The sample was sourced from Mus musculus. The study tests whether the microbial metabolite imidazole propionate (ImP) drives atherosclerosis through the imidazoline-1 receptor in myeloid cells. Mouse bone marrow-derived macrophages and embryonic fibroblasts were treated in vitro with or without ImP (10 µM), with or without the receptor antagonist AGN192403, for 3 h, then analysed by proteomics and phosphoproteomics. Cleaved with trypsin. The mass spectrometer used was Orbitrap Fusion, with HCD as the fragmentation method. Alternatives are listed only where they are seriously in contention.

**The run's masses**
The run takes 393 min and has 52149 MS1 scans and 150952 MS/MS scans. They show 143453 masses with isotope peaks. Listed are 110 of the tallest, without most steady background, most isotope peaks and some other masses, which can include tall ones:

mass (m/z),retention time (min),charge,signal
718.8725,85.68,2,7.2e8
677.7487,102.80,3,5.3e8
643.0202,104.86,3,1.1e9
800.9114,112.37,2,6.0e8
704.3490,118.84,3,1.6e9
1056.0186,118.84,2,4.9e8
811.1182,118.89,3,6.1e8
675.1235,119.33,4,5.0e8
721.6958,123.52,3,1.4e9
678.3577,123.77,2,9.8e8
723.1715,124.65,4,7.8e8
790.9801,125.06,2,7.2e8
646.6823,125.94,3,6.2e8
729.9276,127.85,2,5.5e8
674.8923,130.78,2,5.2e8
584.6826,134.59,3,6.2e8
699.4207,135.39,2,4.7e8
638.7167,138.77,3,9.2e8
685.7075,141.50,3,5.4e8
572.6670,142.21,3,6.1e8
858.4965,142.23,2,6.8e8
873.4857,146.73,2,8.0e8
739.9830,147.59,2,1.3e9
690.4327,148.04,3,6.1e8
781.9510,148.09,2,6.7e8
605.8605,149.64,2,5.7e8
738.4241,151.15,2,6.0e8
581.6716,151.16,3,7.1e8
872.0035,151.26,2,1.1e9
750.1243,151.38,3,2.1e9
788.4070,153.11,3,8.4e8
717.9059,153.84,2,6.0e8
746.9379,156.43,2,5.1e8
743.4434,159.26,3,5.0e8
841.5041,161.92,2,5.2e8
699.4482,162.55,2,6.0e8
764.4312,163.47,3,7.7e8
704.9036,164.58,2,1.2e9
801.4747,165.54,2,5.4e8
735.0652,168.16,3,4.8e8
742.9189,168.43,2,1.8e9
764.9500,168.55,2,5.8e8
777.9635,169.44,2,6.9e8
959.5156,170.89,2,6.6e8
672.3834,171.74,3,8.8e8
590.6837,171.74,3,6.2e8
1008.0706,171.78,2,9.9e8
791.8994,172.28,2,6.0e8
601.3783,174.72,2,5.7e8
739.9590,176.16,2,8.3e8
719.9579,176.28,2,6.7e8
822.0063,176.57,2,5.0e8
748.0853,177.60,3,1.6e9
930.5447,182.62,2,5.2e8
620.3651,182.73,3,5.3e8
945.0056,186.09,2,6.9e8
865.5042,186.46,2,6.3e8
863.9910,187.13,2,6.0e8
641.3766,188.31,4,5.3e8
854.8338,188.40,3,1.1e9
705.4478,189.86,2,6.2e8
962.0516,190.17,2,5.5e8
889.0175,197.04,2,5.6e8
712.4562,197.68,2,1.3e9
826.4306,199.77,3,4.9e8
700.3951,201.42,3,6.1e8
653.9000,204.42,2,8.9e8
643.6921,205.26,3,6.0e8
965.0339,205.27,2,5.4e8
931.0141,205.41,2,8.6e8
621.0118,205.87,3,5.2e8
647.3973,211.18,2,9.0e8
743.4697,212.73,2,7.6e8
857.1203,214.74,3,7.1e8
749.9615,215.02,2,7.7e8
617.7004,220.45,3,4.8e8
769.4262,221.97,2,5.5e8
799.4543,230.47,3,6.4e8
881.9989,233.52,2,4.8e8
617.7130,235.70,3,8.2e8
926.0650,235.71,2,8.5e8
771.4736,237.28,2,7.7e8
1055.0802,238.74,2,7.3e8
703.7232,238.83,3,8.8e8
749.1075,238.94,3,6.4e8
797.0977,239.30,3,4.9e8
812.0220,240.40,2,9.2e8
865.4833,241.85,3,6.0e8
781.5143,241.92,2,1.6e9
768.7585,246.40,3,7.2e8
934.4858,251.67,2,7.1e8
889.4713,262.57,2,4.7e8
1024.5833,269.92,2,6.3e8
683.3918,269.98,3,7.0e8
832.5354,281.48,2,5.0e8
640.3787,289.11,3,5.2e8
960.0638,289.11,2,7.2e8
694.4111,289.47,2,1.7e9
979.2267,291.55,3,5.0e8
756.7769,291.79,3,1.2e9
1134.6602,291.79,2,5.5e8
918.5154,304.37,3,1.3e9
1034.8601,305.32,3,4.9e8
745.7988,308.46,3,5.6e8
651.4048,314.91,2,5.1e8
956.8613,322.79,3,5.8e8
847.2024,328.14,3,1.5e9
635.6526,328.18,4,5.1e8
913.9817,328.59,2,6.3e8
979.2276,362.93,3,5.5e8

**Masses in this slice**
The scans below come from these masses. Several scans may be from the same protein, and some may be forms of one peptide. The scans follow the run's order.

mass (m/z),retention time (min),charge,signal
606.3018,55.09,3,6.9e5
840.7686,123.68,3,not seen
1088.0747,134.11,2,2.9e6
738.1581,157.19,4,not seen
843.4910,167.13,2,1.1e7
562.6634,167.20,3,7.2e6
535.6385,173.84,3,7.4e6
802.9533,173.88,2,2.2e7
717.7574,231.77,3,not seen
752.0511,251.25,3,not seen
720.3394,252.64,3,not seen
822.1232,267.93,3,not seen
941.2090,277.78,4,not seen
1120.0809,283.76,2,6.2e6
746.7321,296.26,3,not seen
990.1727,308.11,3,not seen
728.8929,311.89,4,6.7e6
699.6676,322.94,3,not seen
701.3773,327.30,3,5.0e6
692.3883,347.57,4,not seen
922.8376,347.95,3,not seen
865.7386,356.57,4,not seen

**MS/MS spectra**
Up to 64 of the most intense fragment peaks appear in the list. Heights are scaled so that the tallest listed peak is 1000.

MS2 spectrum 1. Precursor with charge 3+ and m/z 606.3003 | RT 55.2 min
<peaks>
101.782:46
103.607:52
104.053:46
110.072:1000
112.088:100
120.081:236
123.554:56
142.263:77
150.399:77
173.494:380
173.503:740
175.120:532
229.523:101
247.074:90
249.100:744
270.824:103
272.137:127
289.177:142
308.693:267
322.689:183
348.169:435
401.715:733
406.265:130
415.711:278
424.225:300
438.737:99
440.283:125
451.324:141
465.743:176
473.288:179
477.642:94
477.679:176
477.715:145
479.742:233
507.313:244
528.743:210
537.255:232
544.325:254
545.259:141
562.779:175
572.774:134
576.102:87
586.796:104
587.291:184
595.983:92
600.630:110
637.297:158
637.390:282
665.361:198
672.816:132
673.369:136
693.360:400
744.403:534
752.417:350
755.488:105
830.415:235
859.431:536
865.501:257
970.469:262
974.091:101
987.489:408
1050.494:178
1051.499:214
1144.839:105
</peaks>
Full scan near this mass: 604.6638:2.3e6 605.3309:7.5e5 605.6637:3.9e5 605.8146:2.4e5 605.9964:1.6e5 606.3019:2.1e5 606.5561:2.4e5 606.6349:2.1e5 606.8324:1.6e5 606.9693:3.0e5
Matches:
1) [TMTpro]-QN[Ammonia-loss]YHQDAEAAINR - 0.40
2) [TMTpro]-Q[Ammonia-loss]NYHQDAEAAINR - 0.30
Identified fragments, taking the likeliest candidate: 175.120 (y1) | 473.288 (y4) | 544.325 (y5) | 673.369 (y6) | 744.403 (y7) | 859.431 (y8) | 987.489 (y9) | 562.779 (y10++) | 693.360 (b3) | 830.415 (b4) | 415.711 (b4++) | 479.742 (b5++) | 537.255 (b6++) | 572.774 (b7++) | 637.297 (b8++) | 672.816 (b9++) | 272.137 (y2-NH3) | 970.469 (y9-NH3) | 528.743 (b6-NH3++) | 665.361 (a3) | 600.630 (precursor-NH3+++) | 110.072 (imm. H) | 112.088 (imm. R-NH3)

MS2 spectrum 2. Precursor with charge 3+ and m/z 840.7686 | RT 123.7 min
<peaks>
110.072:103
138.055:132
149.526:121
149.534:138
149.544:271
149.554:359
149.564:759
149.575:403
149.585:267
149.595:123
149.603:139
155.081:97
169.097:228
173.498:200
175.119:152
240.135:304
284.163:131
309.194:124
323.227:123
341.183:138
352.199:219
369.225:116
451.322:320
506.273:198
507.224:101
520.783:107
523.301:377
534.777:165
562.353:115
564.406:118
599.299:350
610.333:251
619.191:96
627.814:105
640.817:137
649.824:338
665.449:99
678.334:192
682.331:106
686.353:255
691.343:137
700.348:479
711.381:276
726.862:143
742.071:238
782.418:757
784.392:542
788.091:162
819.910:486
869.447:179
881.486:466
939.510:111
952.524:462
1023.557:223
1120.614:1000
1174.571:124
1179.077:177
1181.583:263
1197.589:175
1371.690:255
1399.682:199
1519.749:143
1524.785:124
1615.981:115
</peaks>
Matches:
1) [TMTpro]-RYWEEETTPAAVATSPGPPR picked at isotope +1 - 0.99
Identified fragments: 175.119 (y1) | 369.225 (y3) | 523.301 (y5) | 610.333 (y6) | 711.381 (y7) | 782.418 (y8) | 881.486 (y9) | 952.524 (y10) | 1023.557 (y11) | 1120.614 (y12) | 939.510 (b4) | 534.777 (b5++) | 1197.589 (b6) | 599.299 (b6++) | 649.824 (b7++) | 1399.682 (b8) | 700.348 (b8++) | 784.392 (b10++) | 819.910 (b11++) | 869.447 (b12++) | 352.199 (y3-NH3) | 506.273 (y5-NH3) | 640.817 (b7-H2O++) | 691.343 (b8-H2O++) | 1371.690 (a8) | 155.081 (internal PG) | 169.097 (internal PA) | 240.135 (internal PAA) | 341.183 (internal TPAA)

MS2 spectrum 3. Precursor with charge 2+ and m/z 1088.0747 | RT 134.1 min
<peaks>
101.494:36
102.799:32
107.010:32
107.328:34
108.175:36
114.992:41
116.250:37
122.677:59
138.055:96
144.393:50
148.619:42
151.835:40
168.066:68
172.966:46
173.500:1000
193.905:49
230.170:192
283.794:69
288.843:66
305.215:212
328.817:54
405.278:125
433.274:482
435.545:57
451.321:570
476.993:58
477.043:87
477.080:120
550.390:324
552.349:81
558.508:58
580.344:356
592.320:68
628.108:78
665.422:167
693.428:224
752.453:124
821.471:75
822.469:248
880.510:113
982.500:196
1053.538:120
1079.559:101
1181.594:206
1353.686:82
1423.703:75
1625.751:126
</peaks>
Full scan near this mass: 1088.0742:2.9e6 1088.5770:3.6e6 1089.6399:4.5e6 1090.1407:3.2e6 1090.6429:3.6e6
Matches:
1) [TMTpro]-QFLEC[Carbamidomethyl]AQNQSDVK[TMTpro] - 0.99
Identified fragments: 451.321 (y1) | 550.390 (y2) | 665.422 (y3) | 752.453 (y4) | 880.510 (y5) | 1353.686 (y9) | 433.274 (b1) | 580.344 (b2) | 693.428 (b3) | 822.469 (b4) | 982.500 (b5) | 1053.538 (b6) | 1181.594 (b7) | 1423.703 (b9) | 1625.751 (b11) | 405.278 (a1) | 552.349 (a2) | 1079.559 (precursor-NH3++) | 305.215 (whole tag)

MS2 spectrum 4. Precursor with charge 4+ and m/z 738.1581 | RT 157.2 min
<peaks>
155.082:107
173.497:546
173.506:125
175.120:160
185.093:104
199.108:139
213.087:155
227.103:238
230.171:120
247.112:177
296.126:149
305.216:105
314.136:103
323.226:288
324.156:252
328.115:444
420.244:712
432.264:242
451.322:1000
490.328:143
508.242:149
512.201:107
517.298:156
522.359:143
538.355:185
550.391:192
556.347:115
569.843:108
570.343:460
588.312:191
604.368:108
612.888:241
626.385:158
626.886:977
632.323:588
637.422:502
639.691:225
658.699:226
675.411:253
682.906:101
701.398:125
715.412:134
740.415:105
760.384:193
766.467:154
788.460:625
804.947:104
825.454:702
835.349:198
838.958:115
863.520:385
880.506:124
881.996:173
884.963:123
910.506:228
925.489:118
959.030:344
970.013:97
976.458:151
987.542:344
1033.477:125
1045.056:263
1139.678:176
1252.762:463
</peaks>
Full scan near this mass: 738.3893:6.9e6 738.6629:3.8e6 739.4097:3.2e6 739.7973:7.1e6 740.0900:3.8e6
Matches:
1) [TMTpro]-K[TMTpro]LEC[Carbamidomethyl]LPPEPSPDDPESVK[TMTpro] - 0.99
Identified fragments: 451.322 (y1) | 550.391 (y2) | 637.422 (y3) | 766.467 (y4) | 863.520 (y5) | 432.264 (y5++) | 490.328 (b3++) | 1139.678 (b4) | 570.343 (b4++) | 1252.762 (b5) | 626.886 (b5++) | 675.411 (b6++) | 788.460 (b8++) | 880.506 (b10++) | 296.126 (internal EPS-H2O) | 314.136 (internal EPS) | 324.156 (internal PPE) | 328.115 (internal PDD) | 508.242 (internal PPEPS) | 512.201 (internal PSPDD) | 305.216 (whole tag)

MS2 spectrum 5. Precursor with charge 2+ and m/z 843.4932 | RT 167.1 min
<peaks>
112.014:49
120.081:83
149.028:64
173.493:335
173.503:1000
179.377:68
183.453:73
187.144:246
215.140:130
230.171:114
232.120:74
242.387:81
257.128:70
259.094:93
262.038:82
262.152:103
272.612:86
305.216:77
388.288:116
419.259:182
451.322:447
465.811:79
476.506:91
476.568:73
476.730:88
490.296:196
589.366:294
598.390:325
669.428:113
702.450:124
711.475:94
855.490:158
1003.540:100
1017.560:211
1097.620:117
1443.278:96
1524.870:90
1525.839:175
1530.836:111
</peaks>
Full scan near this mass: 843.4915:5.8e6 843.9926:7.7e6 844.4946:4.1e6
Matches:
1) [TMTpro]-NAVLEADFAK[TMTpro] - 0.98
Identified fragments: 451.322 (y1) | 669.428 (y3) | 855.490 (y5) | 1097.620 (y7) | 419.259 (b1) | 490.296 (b2) | 589.366 (b3) | 702.450 (b4) | 1017.560 (b7) | 120.081 (imm. F) | 305.216 (whole tag)

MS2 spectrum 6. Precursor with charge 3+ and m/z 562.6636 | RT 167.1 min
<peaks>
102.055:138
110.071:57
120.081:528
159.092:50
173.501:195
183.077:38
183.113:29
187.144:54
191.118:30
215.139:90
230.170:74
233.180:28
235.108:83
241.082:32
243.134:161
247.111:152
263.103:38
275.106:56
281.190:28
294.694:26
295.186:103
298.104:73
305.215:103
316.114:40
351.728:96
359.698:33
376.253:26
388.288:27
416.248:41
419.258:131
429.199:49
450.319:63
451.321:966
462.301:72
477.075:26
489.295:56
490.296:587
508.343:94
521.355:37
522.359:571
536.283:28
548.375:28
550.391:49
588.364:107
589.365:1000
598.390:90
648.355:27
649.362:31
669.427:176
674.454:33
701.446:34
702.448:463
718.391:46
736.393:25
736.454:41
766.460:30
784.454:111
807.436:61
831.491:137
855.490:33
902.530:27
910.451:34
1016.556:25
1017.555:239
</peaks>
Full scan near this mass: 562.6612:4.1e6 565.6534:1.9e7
Same neutral mass as scan 5, in a different charge state and at about the same time. Recurring here: that scan's b1, b2, b3, b4, b7, y1, y3 and y5.
Matches:
1) [TMTpro]-NAVLEADFAK[TMTpro] - 0.99
Identified fragments: 451.321 (y1) | 522.359 (y2) | 669.427 (y3) | 784.454 (y4) | 855.490 (y5) | 419.258 (b1) | 490.296 (b2) | 589.365 (b3) | 702.448 (b4) | 831.491 (b5) | 902.530 (b6) | 1017.555 (b7) | 462.301 (a2) | 674.454 (a4) | 215.139 (internal LE-CO) | 235.108 (internal DF-CO) | 243.134 (internal LE) | 263.103 (internal DF) | 298.104 (internal EAD-H2O) | 316.114 (internal EAD) | 429.199 (internal LEAD) | 102.055 (imm. E) | 120.081 (imm. F) | 305.215 (whole tag)

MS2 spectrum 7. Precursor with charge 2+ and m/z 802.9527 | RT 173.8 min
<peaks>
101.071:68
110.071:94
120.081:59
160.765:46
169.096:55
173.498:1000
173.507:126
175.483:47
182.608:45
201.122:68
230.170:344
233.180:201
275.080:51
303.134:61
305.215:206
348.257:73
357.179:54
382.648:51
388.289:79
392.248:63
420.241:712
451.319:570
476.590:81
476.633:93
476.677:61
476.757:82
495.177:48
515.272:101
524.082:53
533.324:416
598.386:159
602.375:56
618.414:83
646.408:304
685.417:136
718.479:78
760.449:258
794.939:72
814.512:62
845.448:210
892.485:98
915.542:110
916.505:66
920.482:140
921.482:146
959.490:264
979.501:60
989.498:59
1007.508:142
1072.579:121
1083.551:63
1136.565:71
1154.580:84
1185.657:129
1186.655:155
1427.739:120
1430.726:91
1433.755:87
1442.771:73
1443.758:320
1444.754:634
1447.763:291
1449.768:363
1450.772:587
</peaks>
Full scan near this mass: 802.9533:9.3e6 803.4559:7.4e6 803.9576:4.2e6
Matches:
1) [TMTpro]-DLLNC[Carbamidomethyl]SFK[TMTpro] - 0.99
Identified fragments: 451.319 (y1) | 598.386 (y2) | 685.417 (y3) | 845.448 (y4) | 959.490 (y5) | 1072.579 (y6) | 1185.657 (y7) | 420.241 (b1) | 533.324 (b2) | 646.408 (b3) | 760.449 (b4) | 920.482 (b5) | 1007.508 (b6) | 1154.580 (b7) | 989.498 (b6-H2O) | 1136.565 (b7-H2O) | 392.248 (a1) | 618.414 (a3) | 892.485 (a5) | 120.081 (imm. F) | 305.215 (whole tag) | 921.482 (b5 M+1) | 1186.655 (y7 M+1)

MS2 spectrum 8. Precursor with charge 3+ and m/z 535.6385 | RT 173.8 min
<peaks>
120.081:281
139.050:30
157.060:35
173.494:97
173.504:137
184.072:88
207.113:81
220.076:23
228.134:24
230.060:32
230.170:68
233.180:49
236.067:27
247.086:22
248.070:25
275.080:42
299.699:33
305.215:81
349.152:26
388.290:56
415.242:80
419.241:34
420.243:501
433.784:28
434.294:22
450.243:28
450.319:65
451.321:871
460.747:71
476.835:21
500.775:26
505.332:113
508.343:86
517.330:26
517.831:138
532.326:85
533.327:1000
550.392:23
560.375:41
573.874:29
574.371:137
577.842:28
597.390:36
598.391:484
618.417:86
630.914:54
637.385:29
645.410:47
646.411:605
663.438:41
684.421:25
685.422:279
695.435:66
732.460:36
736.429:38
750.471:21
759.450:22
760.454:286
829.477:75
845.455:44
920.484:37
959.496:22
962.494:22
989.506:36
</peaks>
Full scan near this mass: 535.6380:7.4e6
Same neutral mass as scan 7, in a different charge state and at about the same time. Recurring here: that scan's b3, b4, b5, y1, y2, y3, y4 and y5.
Matches:
1) [TMTpro]-DLLNC[Carbamidomethyl]SFK[TMTpro] - 0.99
Identified fragments: 451.321 (y1) | 598.391 (y2) | 299.699 (y2++) | 685.422 (y3) | 845.455 (y4) | 959.496 (y5) | 420.243 (b1) | 533.327 (b2) | 646.411 (b3) | 760.454 (b4) | 920.484 (b5) | 434.294 (y1-NH3) | 989.506 (b6-H2O) | 505.332 (a2) | 618.417 (a3) | 732.460 (a4) | 220.076 (internal C[Carbamidomethyl]S-CO) | 228.134 (internal LN) | 230.060 (internal C[Carbamidomethyl]S-H2O) | 247.086 (internal NC[Carbamidomethyl]-CO) | 248.070 (internal C[Carbamidomethyl]S) | 275.080 (internal NC[Carbamidomethyl]) | 120.081 (imm. F) | 305.215 (whole tag)

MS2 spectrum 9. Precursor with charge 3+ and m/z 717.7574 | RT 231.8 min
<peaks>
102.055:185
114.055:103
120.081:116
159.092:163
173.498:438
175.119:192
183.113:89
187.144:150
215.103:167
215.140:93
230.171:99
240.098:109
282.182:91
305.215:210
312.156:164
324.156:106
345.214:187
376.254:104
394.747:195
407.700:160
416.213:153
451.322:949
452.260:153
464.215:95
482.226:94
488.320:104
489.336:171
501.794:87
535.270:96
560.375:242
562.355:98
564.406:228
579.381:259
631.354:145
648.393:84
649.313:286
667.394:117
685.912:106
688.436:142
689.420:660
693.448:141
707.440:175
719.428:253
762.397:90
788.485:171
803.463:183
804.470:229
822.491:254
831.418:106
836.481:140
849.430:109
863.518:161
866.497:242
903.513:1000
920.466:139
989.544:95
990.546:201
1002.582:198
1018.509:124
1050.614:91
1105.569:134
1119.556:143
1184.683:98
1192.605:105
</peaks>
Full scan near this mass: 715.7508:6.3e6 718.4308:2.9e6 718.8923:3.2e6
Matches:
1) [TMTpro]-ALAEVDVVTLEQQK[TMTpro] - 0.99
Identified fragments: 451.322 (y1) | 579.381 (y2) | 707.440 (y3) | 836.481 (y4) | 1050.614 (y6) | 376.254 (b1) | 489.336 (b2) | 560.375 (b3) | 689.420 (b4) | 788.485 (b5) | 903.513 (b6) | 1002.582 (b7) | 562.355 (y2-NH3) | 1184.683 (b9-H2O) | 102.055 (imm. E) | 305.215 (whole tag)

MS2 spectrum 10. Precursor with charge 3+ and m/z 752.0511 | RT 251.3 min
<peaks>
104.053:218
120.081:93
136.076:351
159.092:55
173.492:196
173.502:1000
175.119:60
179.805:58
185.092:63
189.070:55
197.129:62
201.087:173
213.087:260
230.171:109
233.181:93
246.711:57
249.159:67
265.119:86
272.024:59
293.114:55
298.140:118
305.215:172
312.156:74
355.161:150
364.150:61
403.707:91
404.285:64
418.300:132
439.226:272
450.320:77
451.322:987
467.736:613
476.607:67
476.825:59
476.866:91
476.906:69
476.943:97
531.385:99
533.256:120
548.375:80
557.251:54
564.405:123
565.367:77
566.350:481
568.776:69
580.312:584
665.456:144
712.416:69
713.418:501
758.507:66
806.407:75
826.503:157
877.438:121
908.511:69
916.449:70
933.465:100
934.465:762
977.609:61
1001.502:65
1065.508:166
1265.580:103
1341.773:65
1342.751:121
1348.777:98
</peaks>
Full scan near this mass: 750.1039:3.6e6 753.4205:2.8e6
Matches:
1) [TMTpro]-M[Oxidation]GAPEAGMAEYLFDK[TMTpro] - 0.99
Identified fragments: 451.322 (y1) | 566.350 (y2) | 713.418 (y3) | 826.503 (y4) | 580.312 (b3) | 806.407 (b5) | 877.438 (b6) | 934.465 (b7) | 1065.508 (b8) | 1265.580 (b10) | 916.449 (b7-H2O) | 1001.502 (b8-CH4SO) | 189.070 (internal GM) | 201.087 (internal EA) | 265.119 (internal EY-CO) | 293.114 (internal EY) | 298.140 (internal APE) | 355.161 (internal GAPE) | 364.150 (internal AEY) | 104.053 (imm. M) | 120.081 (imm. F) | 136.076 (imm. Y) | 305.215 (whole tag)

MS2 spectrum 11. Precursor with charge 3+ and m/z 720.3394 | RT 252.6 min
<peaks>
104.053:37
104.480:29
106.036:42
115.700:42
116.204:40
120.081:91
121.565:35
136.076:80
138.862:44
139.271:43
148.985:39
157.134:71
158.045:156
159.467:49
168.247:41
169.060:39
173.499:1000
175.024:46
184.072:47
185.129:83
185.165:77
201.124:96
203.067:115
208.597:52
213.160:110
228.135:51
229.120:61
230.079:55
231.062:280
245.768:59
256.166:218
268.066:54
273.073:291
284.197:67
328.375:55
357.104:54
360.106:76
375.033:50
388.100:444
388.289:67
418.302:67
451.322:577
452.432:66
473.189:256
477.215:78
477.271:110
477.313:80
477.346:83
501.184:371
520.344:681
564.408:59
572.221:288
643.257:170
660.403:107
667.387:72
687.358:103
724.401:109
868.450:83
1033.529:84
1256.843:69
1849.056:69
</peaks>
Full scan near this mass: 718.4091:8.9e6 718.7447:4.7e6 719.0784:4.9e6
Matches: no peptide assigned

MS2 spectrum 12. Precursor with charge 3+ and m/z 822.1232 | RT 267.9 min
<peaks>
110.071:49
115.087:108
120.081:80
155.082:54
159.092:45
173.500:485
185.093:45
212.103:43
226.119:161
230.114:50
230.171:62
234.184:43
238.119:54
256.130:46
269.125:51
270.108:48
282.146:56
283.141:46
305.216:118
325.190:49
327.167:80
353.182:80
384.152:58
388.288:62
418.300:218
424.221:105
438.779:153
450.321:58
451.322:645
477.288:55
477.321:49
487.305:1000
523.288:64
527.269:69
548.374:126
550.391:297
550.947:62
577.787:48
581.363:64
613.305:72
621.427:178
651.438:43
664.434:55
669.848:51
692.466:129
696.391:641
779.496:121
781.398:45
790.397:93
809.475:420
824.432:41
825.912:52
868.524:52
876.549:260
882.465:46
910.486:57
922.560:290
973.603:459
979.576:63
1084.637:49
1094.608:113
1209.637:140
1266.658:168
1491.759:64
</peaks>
Matches:
1) [TMTpro]-IYDILGDDGPQPPSAAVK[TMTpro] - 0.99
Identified fragments: 451.322 (y1) | 550.391 (y2) | 621.427 (y3) | 692.466 (y4) | 779.496 (y5) | 876.549 (y6) | 438.779 (y6++) | 973.603 (y7) | 487.305 (y7++) | 418.300 (b1) | 581.363 (b2) | 696.391 (b3) | 809.475 (b4) | 922.560 (b5) | 979.576 (b6) | 1094.608 (b7) | 1209.637 (b8) | 1266.658 (b9) | 1491.759 (b11) | 1084.637 (y8-NH3) | 155.082 (internal GP) | 185.093 (internal PS) | 212.103 (internal SAA-H2O) | 226.119 (internal PQ) | 230.114 (internal SAA) | 238.119 (internal PSA-H2O) | 256.130 (internal PSA) | 270.108 (internal DGP) | 282.146 (internal PPS) | 283.141 (internal GPQ) | 327.167 (internal PSAA) | 353.182 (internal PPSA) | 424.221 (internal PPSAA) | 523.288 (internal PPSAAV) | 305.216 (whole tag)

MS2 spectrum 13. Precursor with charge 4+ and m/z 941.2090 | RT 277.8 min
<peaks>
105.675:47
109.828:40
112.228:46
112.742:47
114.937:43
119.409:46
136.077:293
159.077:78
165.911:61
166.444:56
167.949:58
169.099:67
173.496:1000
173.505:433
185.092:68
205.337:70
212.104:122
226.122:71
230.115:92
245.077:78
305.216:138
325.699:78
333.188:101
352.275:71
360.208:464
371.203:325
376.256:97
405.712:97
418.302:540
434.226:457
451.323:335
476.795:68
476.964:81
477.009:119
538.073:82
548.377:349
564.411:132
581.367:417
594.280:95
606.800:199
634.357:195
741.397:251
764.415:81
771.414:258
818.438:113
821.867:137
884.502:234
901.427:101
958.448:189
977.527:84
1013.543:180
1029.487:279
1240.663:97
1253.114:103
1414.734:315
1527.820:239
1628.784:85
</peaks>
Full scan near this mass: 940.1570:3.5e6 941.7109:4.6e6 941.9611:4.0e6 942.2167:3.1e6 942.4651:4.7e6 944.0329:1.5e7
Matches:
1) [TMTpro]-IYC[Carbamidomethyl]C[Carbamidomethyl]GAGTAADTDMTTQLISSNLELHSLTTGR - 0.90
Identified fragments: 333.188 (y3) | 634.357 (y6) | 771.414 (y7) | 884.502 (y8) | 1013.543 (y9) | 1240.663 (y11) | 1414.734 (y13) | 1527.820 (y14) | 764.415 (y14++) | 418.302 (b1) | 581.367 (b2) | 741.397 (b3) | 901.427 (b4) | 958.448 (b5) | 1029.487 (b6) | 977.527 (y18-NH3++) | 212.104 (internal AGT-H2O) | 230.115 (internal AGT) | 136.077 (imm. Y) | 305.216 (whole tag)

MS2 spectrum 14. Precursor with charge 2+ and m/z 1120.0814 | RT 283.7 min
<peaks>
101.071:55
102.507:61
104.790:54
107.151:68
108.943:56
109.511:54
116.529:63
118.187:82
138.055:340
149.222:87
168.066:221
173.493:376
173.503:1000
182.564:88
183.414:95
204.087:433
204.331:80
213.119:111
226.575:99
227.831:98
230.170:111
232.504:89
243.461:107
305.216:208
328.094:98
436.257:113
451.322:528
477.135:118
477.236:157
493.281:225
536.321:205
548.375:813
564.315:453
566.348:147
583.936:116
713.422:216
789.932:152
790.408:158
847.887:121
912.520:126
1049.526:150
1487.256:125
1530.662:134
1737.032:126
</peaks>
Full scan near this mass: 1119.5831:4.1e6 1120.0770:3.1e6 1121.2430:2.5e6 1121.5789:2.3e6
Matches:
1) [TMTpro]-MGAPEAGMAEYLFDK[TMTpro] picked at isotope +1 - 0.99
Identified fragments: 451.322 (y1) | 566.348 (y2) | 713.422 (y3) | 436.257 (b1) | 493.281 (b2) | 564.315 (b3) | 790.408 (b5) | 1049.526 (b8) | 536.321 (a3) | 477.236 (internal AEYL) | 305.216 (whole tag)

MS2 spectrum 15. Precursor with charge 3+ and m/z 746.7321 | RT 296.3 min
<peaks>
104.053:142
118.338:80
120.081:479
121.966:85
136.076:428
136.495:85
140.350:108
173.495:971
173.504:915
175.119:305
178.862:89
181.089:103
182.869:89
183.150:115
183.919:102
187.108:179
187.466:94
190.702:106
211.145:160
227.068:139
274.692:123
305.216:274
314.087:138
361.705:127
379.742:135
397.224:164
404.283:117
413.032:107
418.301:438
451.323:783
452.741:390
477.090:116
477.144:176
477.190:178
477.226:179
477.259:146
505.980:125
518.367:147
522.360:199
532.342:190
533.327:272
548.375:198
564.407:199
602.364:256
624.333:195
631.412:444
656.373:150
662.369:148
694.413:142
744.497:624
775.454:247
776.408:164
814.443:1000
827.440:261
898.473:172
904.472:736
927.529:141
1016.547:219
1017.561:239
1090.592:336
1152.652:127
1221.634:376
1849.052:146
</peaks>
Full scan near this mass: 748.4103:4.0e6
Matches:
1) [TMTpro]-IDENQLMYLPDSIGGLR - 0.99
Identified fragments: 175.119 (y1) | 602.364 (y6) | 814.443 (y8) | 927.529 (y9) | 1090.592 (y10) | 1221.634 (y11) | 418.301 (b1) | 533.327 (b2) | 662.369 (b3) | 776.408 (b4) | 904.472 (b5) | 1017.561 (b6) | 104.053 (imm. M) | 136.076 (imm. Y) | 305.216 (whole tag)

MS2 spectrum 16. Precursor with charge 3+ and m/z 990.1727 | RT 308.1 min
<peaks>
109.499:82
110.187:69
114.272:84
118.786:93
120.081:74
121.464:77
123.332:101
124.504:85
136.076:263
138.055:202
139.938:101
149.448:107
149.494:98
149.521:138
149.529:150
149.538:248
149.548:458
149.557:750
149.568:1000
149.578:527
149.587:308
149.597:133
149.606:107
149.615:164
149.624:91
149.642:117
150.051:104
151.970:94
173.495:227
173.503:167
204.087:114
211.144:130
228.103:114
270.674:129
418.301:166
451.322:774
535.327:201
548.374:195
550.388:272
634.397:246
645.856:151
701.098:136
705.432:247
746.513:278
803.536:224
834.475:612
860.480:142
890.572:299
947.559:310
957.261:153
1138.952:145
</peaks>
Matches: unassigned

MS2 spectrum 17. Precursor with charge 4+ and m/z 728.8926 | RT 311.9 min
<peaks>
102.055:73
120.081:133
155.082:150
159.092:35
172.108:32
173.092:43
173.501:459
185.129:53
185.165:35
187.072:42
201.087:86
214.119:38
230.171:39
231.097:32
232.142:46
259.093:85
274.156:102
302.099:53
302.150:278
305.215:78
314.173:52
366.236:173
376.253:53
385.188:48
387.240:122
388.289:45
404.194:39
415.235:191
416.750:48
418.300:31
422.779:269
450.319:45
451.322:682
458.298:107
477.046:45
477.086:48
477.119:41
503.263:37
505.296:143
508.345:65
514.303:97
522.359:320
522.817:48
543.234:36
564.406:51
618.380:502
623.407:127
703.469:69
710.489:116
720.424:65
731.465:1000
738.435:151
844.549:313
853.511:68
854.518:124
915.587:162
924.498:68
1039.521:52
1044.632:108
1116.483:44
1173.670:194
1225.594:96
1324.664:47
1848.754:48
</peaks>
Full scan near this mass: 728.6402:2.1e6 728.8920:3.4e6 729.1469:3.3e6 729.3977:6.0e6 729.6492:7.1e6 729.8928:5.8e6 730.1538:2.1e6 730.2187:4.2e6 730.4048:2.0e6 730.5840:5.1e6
Matches:
1) [TMTpro]-AELLLAEEPGFLVGEDGEDTAK[TMTpro] picked at isotope +1 - 0.99
Identified fragments: 451.322 (y1) | 522.359 (y2) | 623.407 (y3) | 738.435 (y4) | 924.498 (y6) | 1039.521 (y7) | 1225.594 (y9) | 1324.664 (y10) | 376.253 (b1) | 505.296 (b2) | 618.380 (b3) | 731.465 (b4) | 844.549 (b5) | 915.587 (b6) | 1044.632 (b7) | 1173.670 (b8) | 720.424 (y4-H2O) | 703.469 (a4) | 155.082 (internal PG) | 173.092 (internal TA) | 185.129 (internal LA) | 187.072 (internal GE) | 201.087 (internal AE) | 231.097 (internal EE-CO) | 259.093 (internal EE) | 302.099 (internal GED) | 302.150 (internal PGF) | 314.173 (internal LAE) | 415.235 (internal PGFL) | 514.303 (internal PGFLV) | 102.055 (imm. E) | 120.081 (imm. F) | 305.215 (whole tag)

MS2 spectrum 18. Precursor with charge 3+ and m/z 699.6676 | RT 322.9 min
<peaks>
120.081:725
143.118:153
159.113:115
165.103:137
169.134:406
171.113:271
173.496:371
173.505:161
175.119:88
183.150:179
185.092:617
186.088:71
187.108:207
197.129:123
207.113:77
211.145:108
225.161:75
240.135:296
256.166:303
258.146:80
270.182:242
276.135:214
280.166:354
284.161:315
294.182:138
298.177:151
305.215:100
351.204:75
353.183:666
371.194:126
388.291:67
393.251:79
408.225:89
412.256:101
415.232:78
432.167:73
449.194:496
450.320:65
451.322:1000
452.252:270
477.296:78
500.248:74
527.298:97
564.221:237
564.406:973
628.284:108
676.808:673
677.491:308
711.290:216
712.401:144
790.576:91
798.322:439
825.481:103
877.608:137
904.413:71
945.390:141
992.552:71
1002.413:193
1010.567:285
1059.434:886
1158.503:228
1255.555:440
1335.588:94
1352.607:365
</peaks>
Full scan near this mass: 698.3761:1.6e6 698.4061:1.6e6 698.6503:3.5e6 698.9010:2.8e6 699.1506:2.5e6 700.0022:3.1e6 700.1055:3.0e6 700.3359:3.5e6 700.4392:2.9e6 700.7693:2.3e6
Matches:
1) [Acetyl]-AAVSVFQPPVGGFSFDNC[Carbamidomethyl]R - 0.99
Identified fragments: 175.119 (y1) | 449.194 (y3) | 564.221 (y4) | 711.290 (y5) | 798.322 (y6) | 945.390 (y7) | 1002.413 (y8) | 1059.434 (y9) | 1158.503 (y10) | 1255.555 (y11) | 628.284 (y11++) | 1352.607 (y12) | 676.808 (y12++) | 185.092 (b2) | 284.161 (b3) | 371.194 (b4) | 432.167 (y3-NH3) | 1335.588 (y12-NH3) | 353.183 (b4-H2O) | 452.252 (b5-H2O) | 256.166 (a3) | 143.118 (internal AV-CO) | 159.113 (internal VS-CO) | 169.134 (internal PV-CO) | 171.113 (internal AV) | 187.108 (internal VS) | 197.129 (internal PV) | 240.135 (internal AVS-H2O) | 258.146 (internal AVS) | 276.135 (internal FQ) | 294.182 (internal PPV) | 351.204 (internal PPVG) | 408.225 (internal PPVGG) | 120.081 (imm. F)

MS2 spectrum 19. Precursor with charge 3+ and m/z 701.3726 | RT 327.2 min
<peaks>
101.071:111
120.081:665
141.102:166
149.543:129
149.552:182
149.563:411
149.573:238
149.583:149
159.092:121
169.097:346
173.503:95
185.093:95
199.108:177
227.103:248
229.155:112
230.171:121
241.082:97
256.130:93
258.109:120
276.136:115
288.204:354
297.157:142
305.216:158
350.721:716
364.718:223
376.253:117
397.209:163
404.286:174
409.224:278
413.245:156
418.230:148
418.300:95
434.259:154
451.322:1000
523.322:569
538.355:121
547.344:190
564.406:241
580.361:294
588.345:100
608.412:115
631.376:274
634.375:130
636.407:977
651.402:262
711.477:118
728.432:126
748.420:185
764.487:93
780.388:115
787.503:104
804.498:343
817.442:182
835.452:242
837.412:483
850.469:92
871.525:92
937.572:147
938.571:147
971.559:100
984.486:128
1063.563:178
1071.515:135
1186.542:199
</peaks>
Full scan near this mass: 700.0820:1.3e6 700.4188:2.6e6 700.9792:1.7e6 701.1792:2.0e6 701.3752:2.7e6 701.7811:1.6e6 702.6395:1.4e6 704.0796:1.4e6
Matches: unknown
Seems to contain ions of: [TMTpro]-AFIPAIDSFGFETDLR/3 at m/z 701.71, with 288.204 (y2) | 523.322 (b2) | 636.407 (b3) | 780.388 (y6) | 804.498 (b5) | 837.412 (y7) | 1071.515 (y9) | 1186.542 (y10)

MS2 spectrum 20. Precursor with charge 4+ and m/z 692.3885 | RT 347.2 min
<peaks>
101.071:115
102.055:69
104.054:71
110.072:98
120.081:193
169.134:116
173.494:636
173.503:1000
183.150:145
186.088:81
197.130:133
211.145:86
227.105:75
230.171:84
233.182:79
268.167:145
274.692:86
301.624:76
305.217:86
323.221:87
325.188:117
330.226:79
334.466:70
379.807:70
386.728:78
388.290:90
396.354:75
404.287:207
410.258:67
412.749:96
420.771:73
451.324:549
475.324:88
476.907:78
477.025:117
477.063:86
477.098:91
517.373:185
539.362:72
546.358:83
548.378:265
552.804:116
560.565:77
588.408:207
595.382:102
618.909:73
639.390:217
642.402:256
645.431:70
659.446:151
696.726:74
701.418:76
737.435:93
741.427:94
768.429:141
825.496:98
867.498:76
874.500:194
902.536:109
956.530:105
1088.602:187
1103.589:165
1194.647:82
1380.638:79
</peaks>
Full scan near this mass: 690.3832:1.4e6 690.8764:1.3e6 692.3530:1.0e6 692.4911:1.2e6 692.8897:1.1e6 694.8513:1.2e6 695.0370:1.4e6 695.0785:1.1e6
Matches:
1) [TMTpro]-VIQGDGVDINTLQEIVEGMK[TMTpro] - 0.90
Identified fragments: 451.324 (y1) | 639.390 (y3) | 768.429 (y4) | 867.498 (y5) | 404.287 (b1) | 517.373 (b2) | 645.431 (b3) | 874.500 (b6) | 1088.602 (b8) | 956.530 (b7-NH3) | 101.071 (imm. Q) | 102.055 (imm. E) | 104.054 (imm. M) | 305.217 (whole tag)

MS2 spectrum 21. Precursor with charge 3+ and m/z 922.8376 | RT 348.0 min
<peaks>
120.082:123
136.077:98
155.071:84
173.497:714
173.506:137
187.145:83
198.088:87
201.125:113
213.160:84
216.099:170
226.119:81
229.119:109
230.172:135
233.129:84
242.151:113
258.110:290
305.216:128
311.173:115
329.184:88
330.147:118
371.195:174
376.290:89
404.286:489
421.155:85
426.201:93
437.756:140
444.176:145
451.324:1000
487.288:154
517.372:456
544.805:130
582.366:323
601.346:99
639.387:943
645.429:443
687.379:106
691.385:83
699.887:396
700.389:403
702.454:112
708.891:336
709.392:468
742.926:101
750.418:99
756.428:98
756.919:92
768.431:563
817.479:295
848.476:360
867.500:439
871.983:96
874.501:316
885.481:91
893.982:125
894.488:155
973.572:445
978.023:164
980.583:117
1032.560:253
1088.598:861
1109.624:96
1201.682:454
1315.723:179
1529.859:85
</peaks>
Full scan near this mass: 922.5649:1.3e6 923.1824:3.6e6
The same neutral mass as scan 20, at another charge. Recurring here: scan 20's b2, b3, b6, b8, y1, y3, y4 and y5.
Matches:
1) [TMTpro]-VIQGDGVDINTLQEIVEGMK[TMTpro] - 0.90
Identified fragments: 451.324 (y1) | 582.366 (y2) | 639.387 (y3) | 768.431 (y4) | 867.500 (y5) | 980.583 (y6) | 1109.624 (y7) | 404.286 (b1) | 517.372 (b2) | 645.429 (b3) | 702.454 (b4) | 817.479 (b5) | 874.501 (b6) | 973.572 (b7) | 1088.598 (b8) | 1201.682 (b9) | 1315.723 (b10) | 1529.859 (b12) | 750.418 (y4-H2O) | 376.290 (a1) | 198.088 (internal NT-H2O) | 201.125 (internal DI-CO) | 213.160 (internal IV) | 216.099 (internal NT) | 229.119 (internal DI) | 242.151 (internal IQ) | 258.110 (internal QE) | 311.173 (internal INT-H2O) | 329.184 (internal INT) | 371.195 (internal LQE) | 305.216 (whole tag)

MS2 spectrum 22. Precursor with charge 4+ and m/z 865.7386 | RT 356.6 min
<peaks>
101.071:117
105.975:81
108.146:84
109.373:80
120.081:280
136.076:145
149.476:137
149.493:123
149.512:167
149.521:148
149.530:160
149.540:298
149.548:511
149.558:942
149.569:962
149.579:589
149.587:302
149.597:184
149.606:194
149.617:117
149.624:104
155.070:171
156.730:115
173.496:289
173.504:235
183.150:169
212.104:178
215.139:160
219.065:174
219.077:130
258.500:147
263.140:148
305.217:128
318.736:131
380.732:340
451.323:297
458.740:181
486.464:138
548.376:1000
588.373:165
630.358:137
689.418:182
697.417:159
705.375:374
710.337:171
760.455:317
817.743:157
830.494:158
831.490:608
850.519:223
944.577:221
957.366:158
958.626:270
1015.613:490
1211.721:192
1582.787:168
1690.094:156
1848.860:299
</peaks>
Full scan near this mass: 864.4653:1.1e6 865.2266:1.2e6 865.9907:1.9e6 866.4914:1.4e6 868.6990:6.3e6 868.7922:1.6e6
Matches:
1) [TMTpro]-EVVGAALAPSDPLEAPYLEQFPLSLPK[TMTpro] - 0.90
Identified fragments: 451.323 (y1) | 548.376 (y2) | 958.626 (y6) | 689.418 (b4) | 760.455 (b5) | 831.490 (b6) | 944.577 (b7) | 1015.613 (b8) | 101.071 (imm. Q) | 120.081 (imm. F) | 136.076 (imm. Y) | 305.217 (whole tag)

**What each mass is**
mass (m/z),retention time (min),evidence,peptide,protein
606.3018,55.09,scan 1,[TMTpro]-QN[Ammonia-loss]YHQDAEAAINR (only a guess),"Fth1, if the peptide is right"
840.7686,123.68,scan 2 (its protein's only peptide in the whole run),[TMTpro]-RYWEEETTPAAVATSPGPPR picked at isotope +1,Wdr46 (rests on one peptide)
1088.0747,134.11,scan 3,[TMTpro]-QFLEC[Carbamidomethyl]AQNQSDVK[TMTpro],Chchd2
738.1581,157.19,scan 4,[TMTpro]-K[TMTpro]LEC[Carbamidomethyl]LPPEPSPDDPESVK[TMTpro],Faf2
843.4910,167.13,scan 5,[TMTpro]-NAVLEADFAK[TMTpro],Psmb7
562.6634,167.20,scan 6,[TMTpro]-NAVLEADFAK[TMTpro],Psmb7
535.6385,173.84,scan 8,[TMTpro]-DLLNC[Carbamidomethyl]SFK[TMTpro],Nampt
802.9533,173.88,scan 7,[TMTpro]-DLLNC[Carbamidomethyl]SFK[TMTpro],Nampt
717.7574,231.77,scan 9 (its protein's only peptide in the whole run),[TMTpro]-ALAEVDVVTLEQQK[TMTpro],Wdr46 (rests on one peptide)
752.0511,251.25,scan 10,[TMTpro]-M[Oxidation]GAPEAGMAEYLFDK[TMTpro],Fth1
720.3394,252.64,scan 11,unknown,-
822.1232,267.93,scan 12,[TMTpro]-IYDILGDDGPQPPSAAVK[TMTpro],Erbin
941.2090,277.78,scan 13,[TMTpro]-IYC[Carbamidomethyl]C[Carbamidomethyl]GAGTAADTDMTTQLISSNLELHSLTTGR,Psmb7
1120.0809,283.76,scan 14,[TMTpro]-MGAPEAGMAEYLFDK[TMTpro] picked at isotope +1,Fth1
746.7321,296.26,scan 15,[TMTpro]-IDENQLMYLPDSIGGLR,Erbin
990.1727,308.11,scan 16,unknown,-
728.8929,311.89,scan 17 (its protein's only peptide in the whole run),[TMTpro]-AELLLAEEPGFLVGEDGEDTAK[TMTpro] picked at isotope +1,Wdr46 (rests on one peptide)
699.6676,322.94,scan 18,[Acetyl]-AAVSVFQPPVGGFSFDNC[Carbamidomethyl]R,Psmb7
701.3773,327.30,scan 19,unknown,-
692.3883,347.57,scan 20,[TMTpro]-VIQGDGVDINTLQEIVEGMK[TMTpro],Nampt
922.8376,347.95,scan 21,[TMTpro]-VIQGDGVDINTLQEIVEGMK[TMTpro],Nampt
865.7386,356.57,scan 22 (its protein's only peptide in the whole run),[TMTpro]-EVVGAALAPSDPLEAPYLEQFPLSLPK[TMTpro],Faap100 (rests on one peptide)

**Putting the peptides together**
- Scans 2, 9 and 17: 3 peptides of WD repeat-containing protein 46 (Wdr46, Q9Z0H1). These scans cover residues 27-46, 148-169 and 519-532 of its 622 residues.
- Scans 5, 6, 13 and 18: 3 peptides of Proteasome subunit beta type-7 (Psmb7, P70195). These scans cover residues 2-20, 22-31 and 84-115 of its 277 residues.
- Scans 7, 8, 20 and 21: 2 peptides of Nicotinamide phosphoribosyltransferase (Nampt, Q99KQ4). These scans cover residues 350-369 and 393-400 of its 491 residues.
- Scans 12 and 15: 2 peptides of Erbin (Erbin, Q80TH2). These scans cover residues 283-299 and 880-897 of its 1402 residues.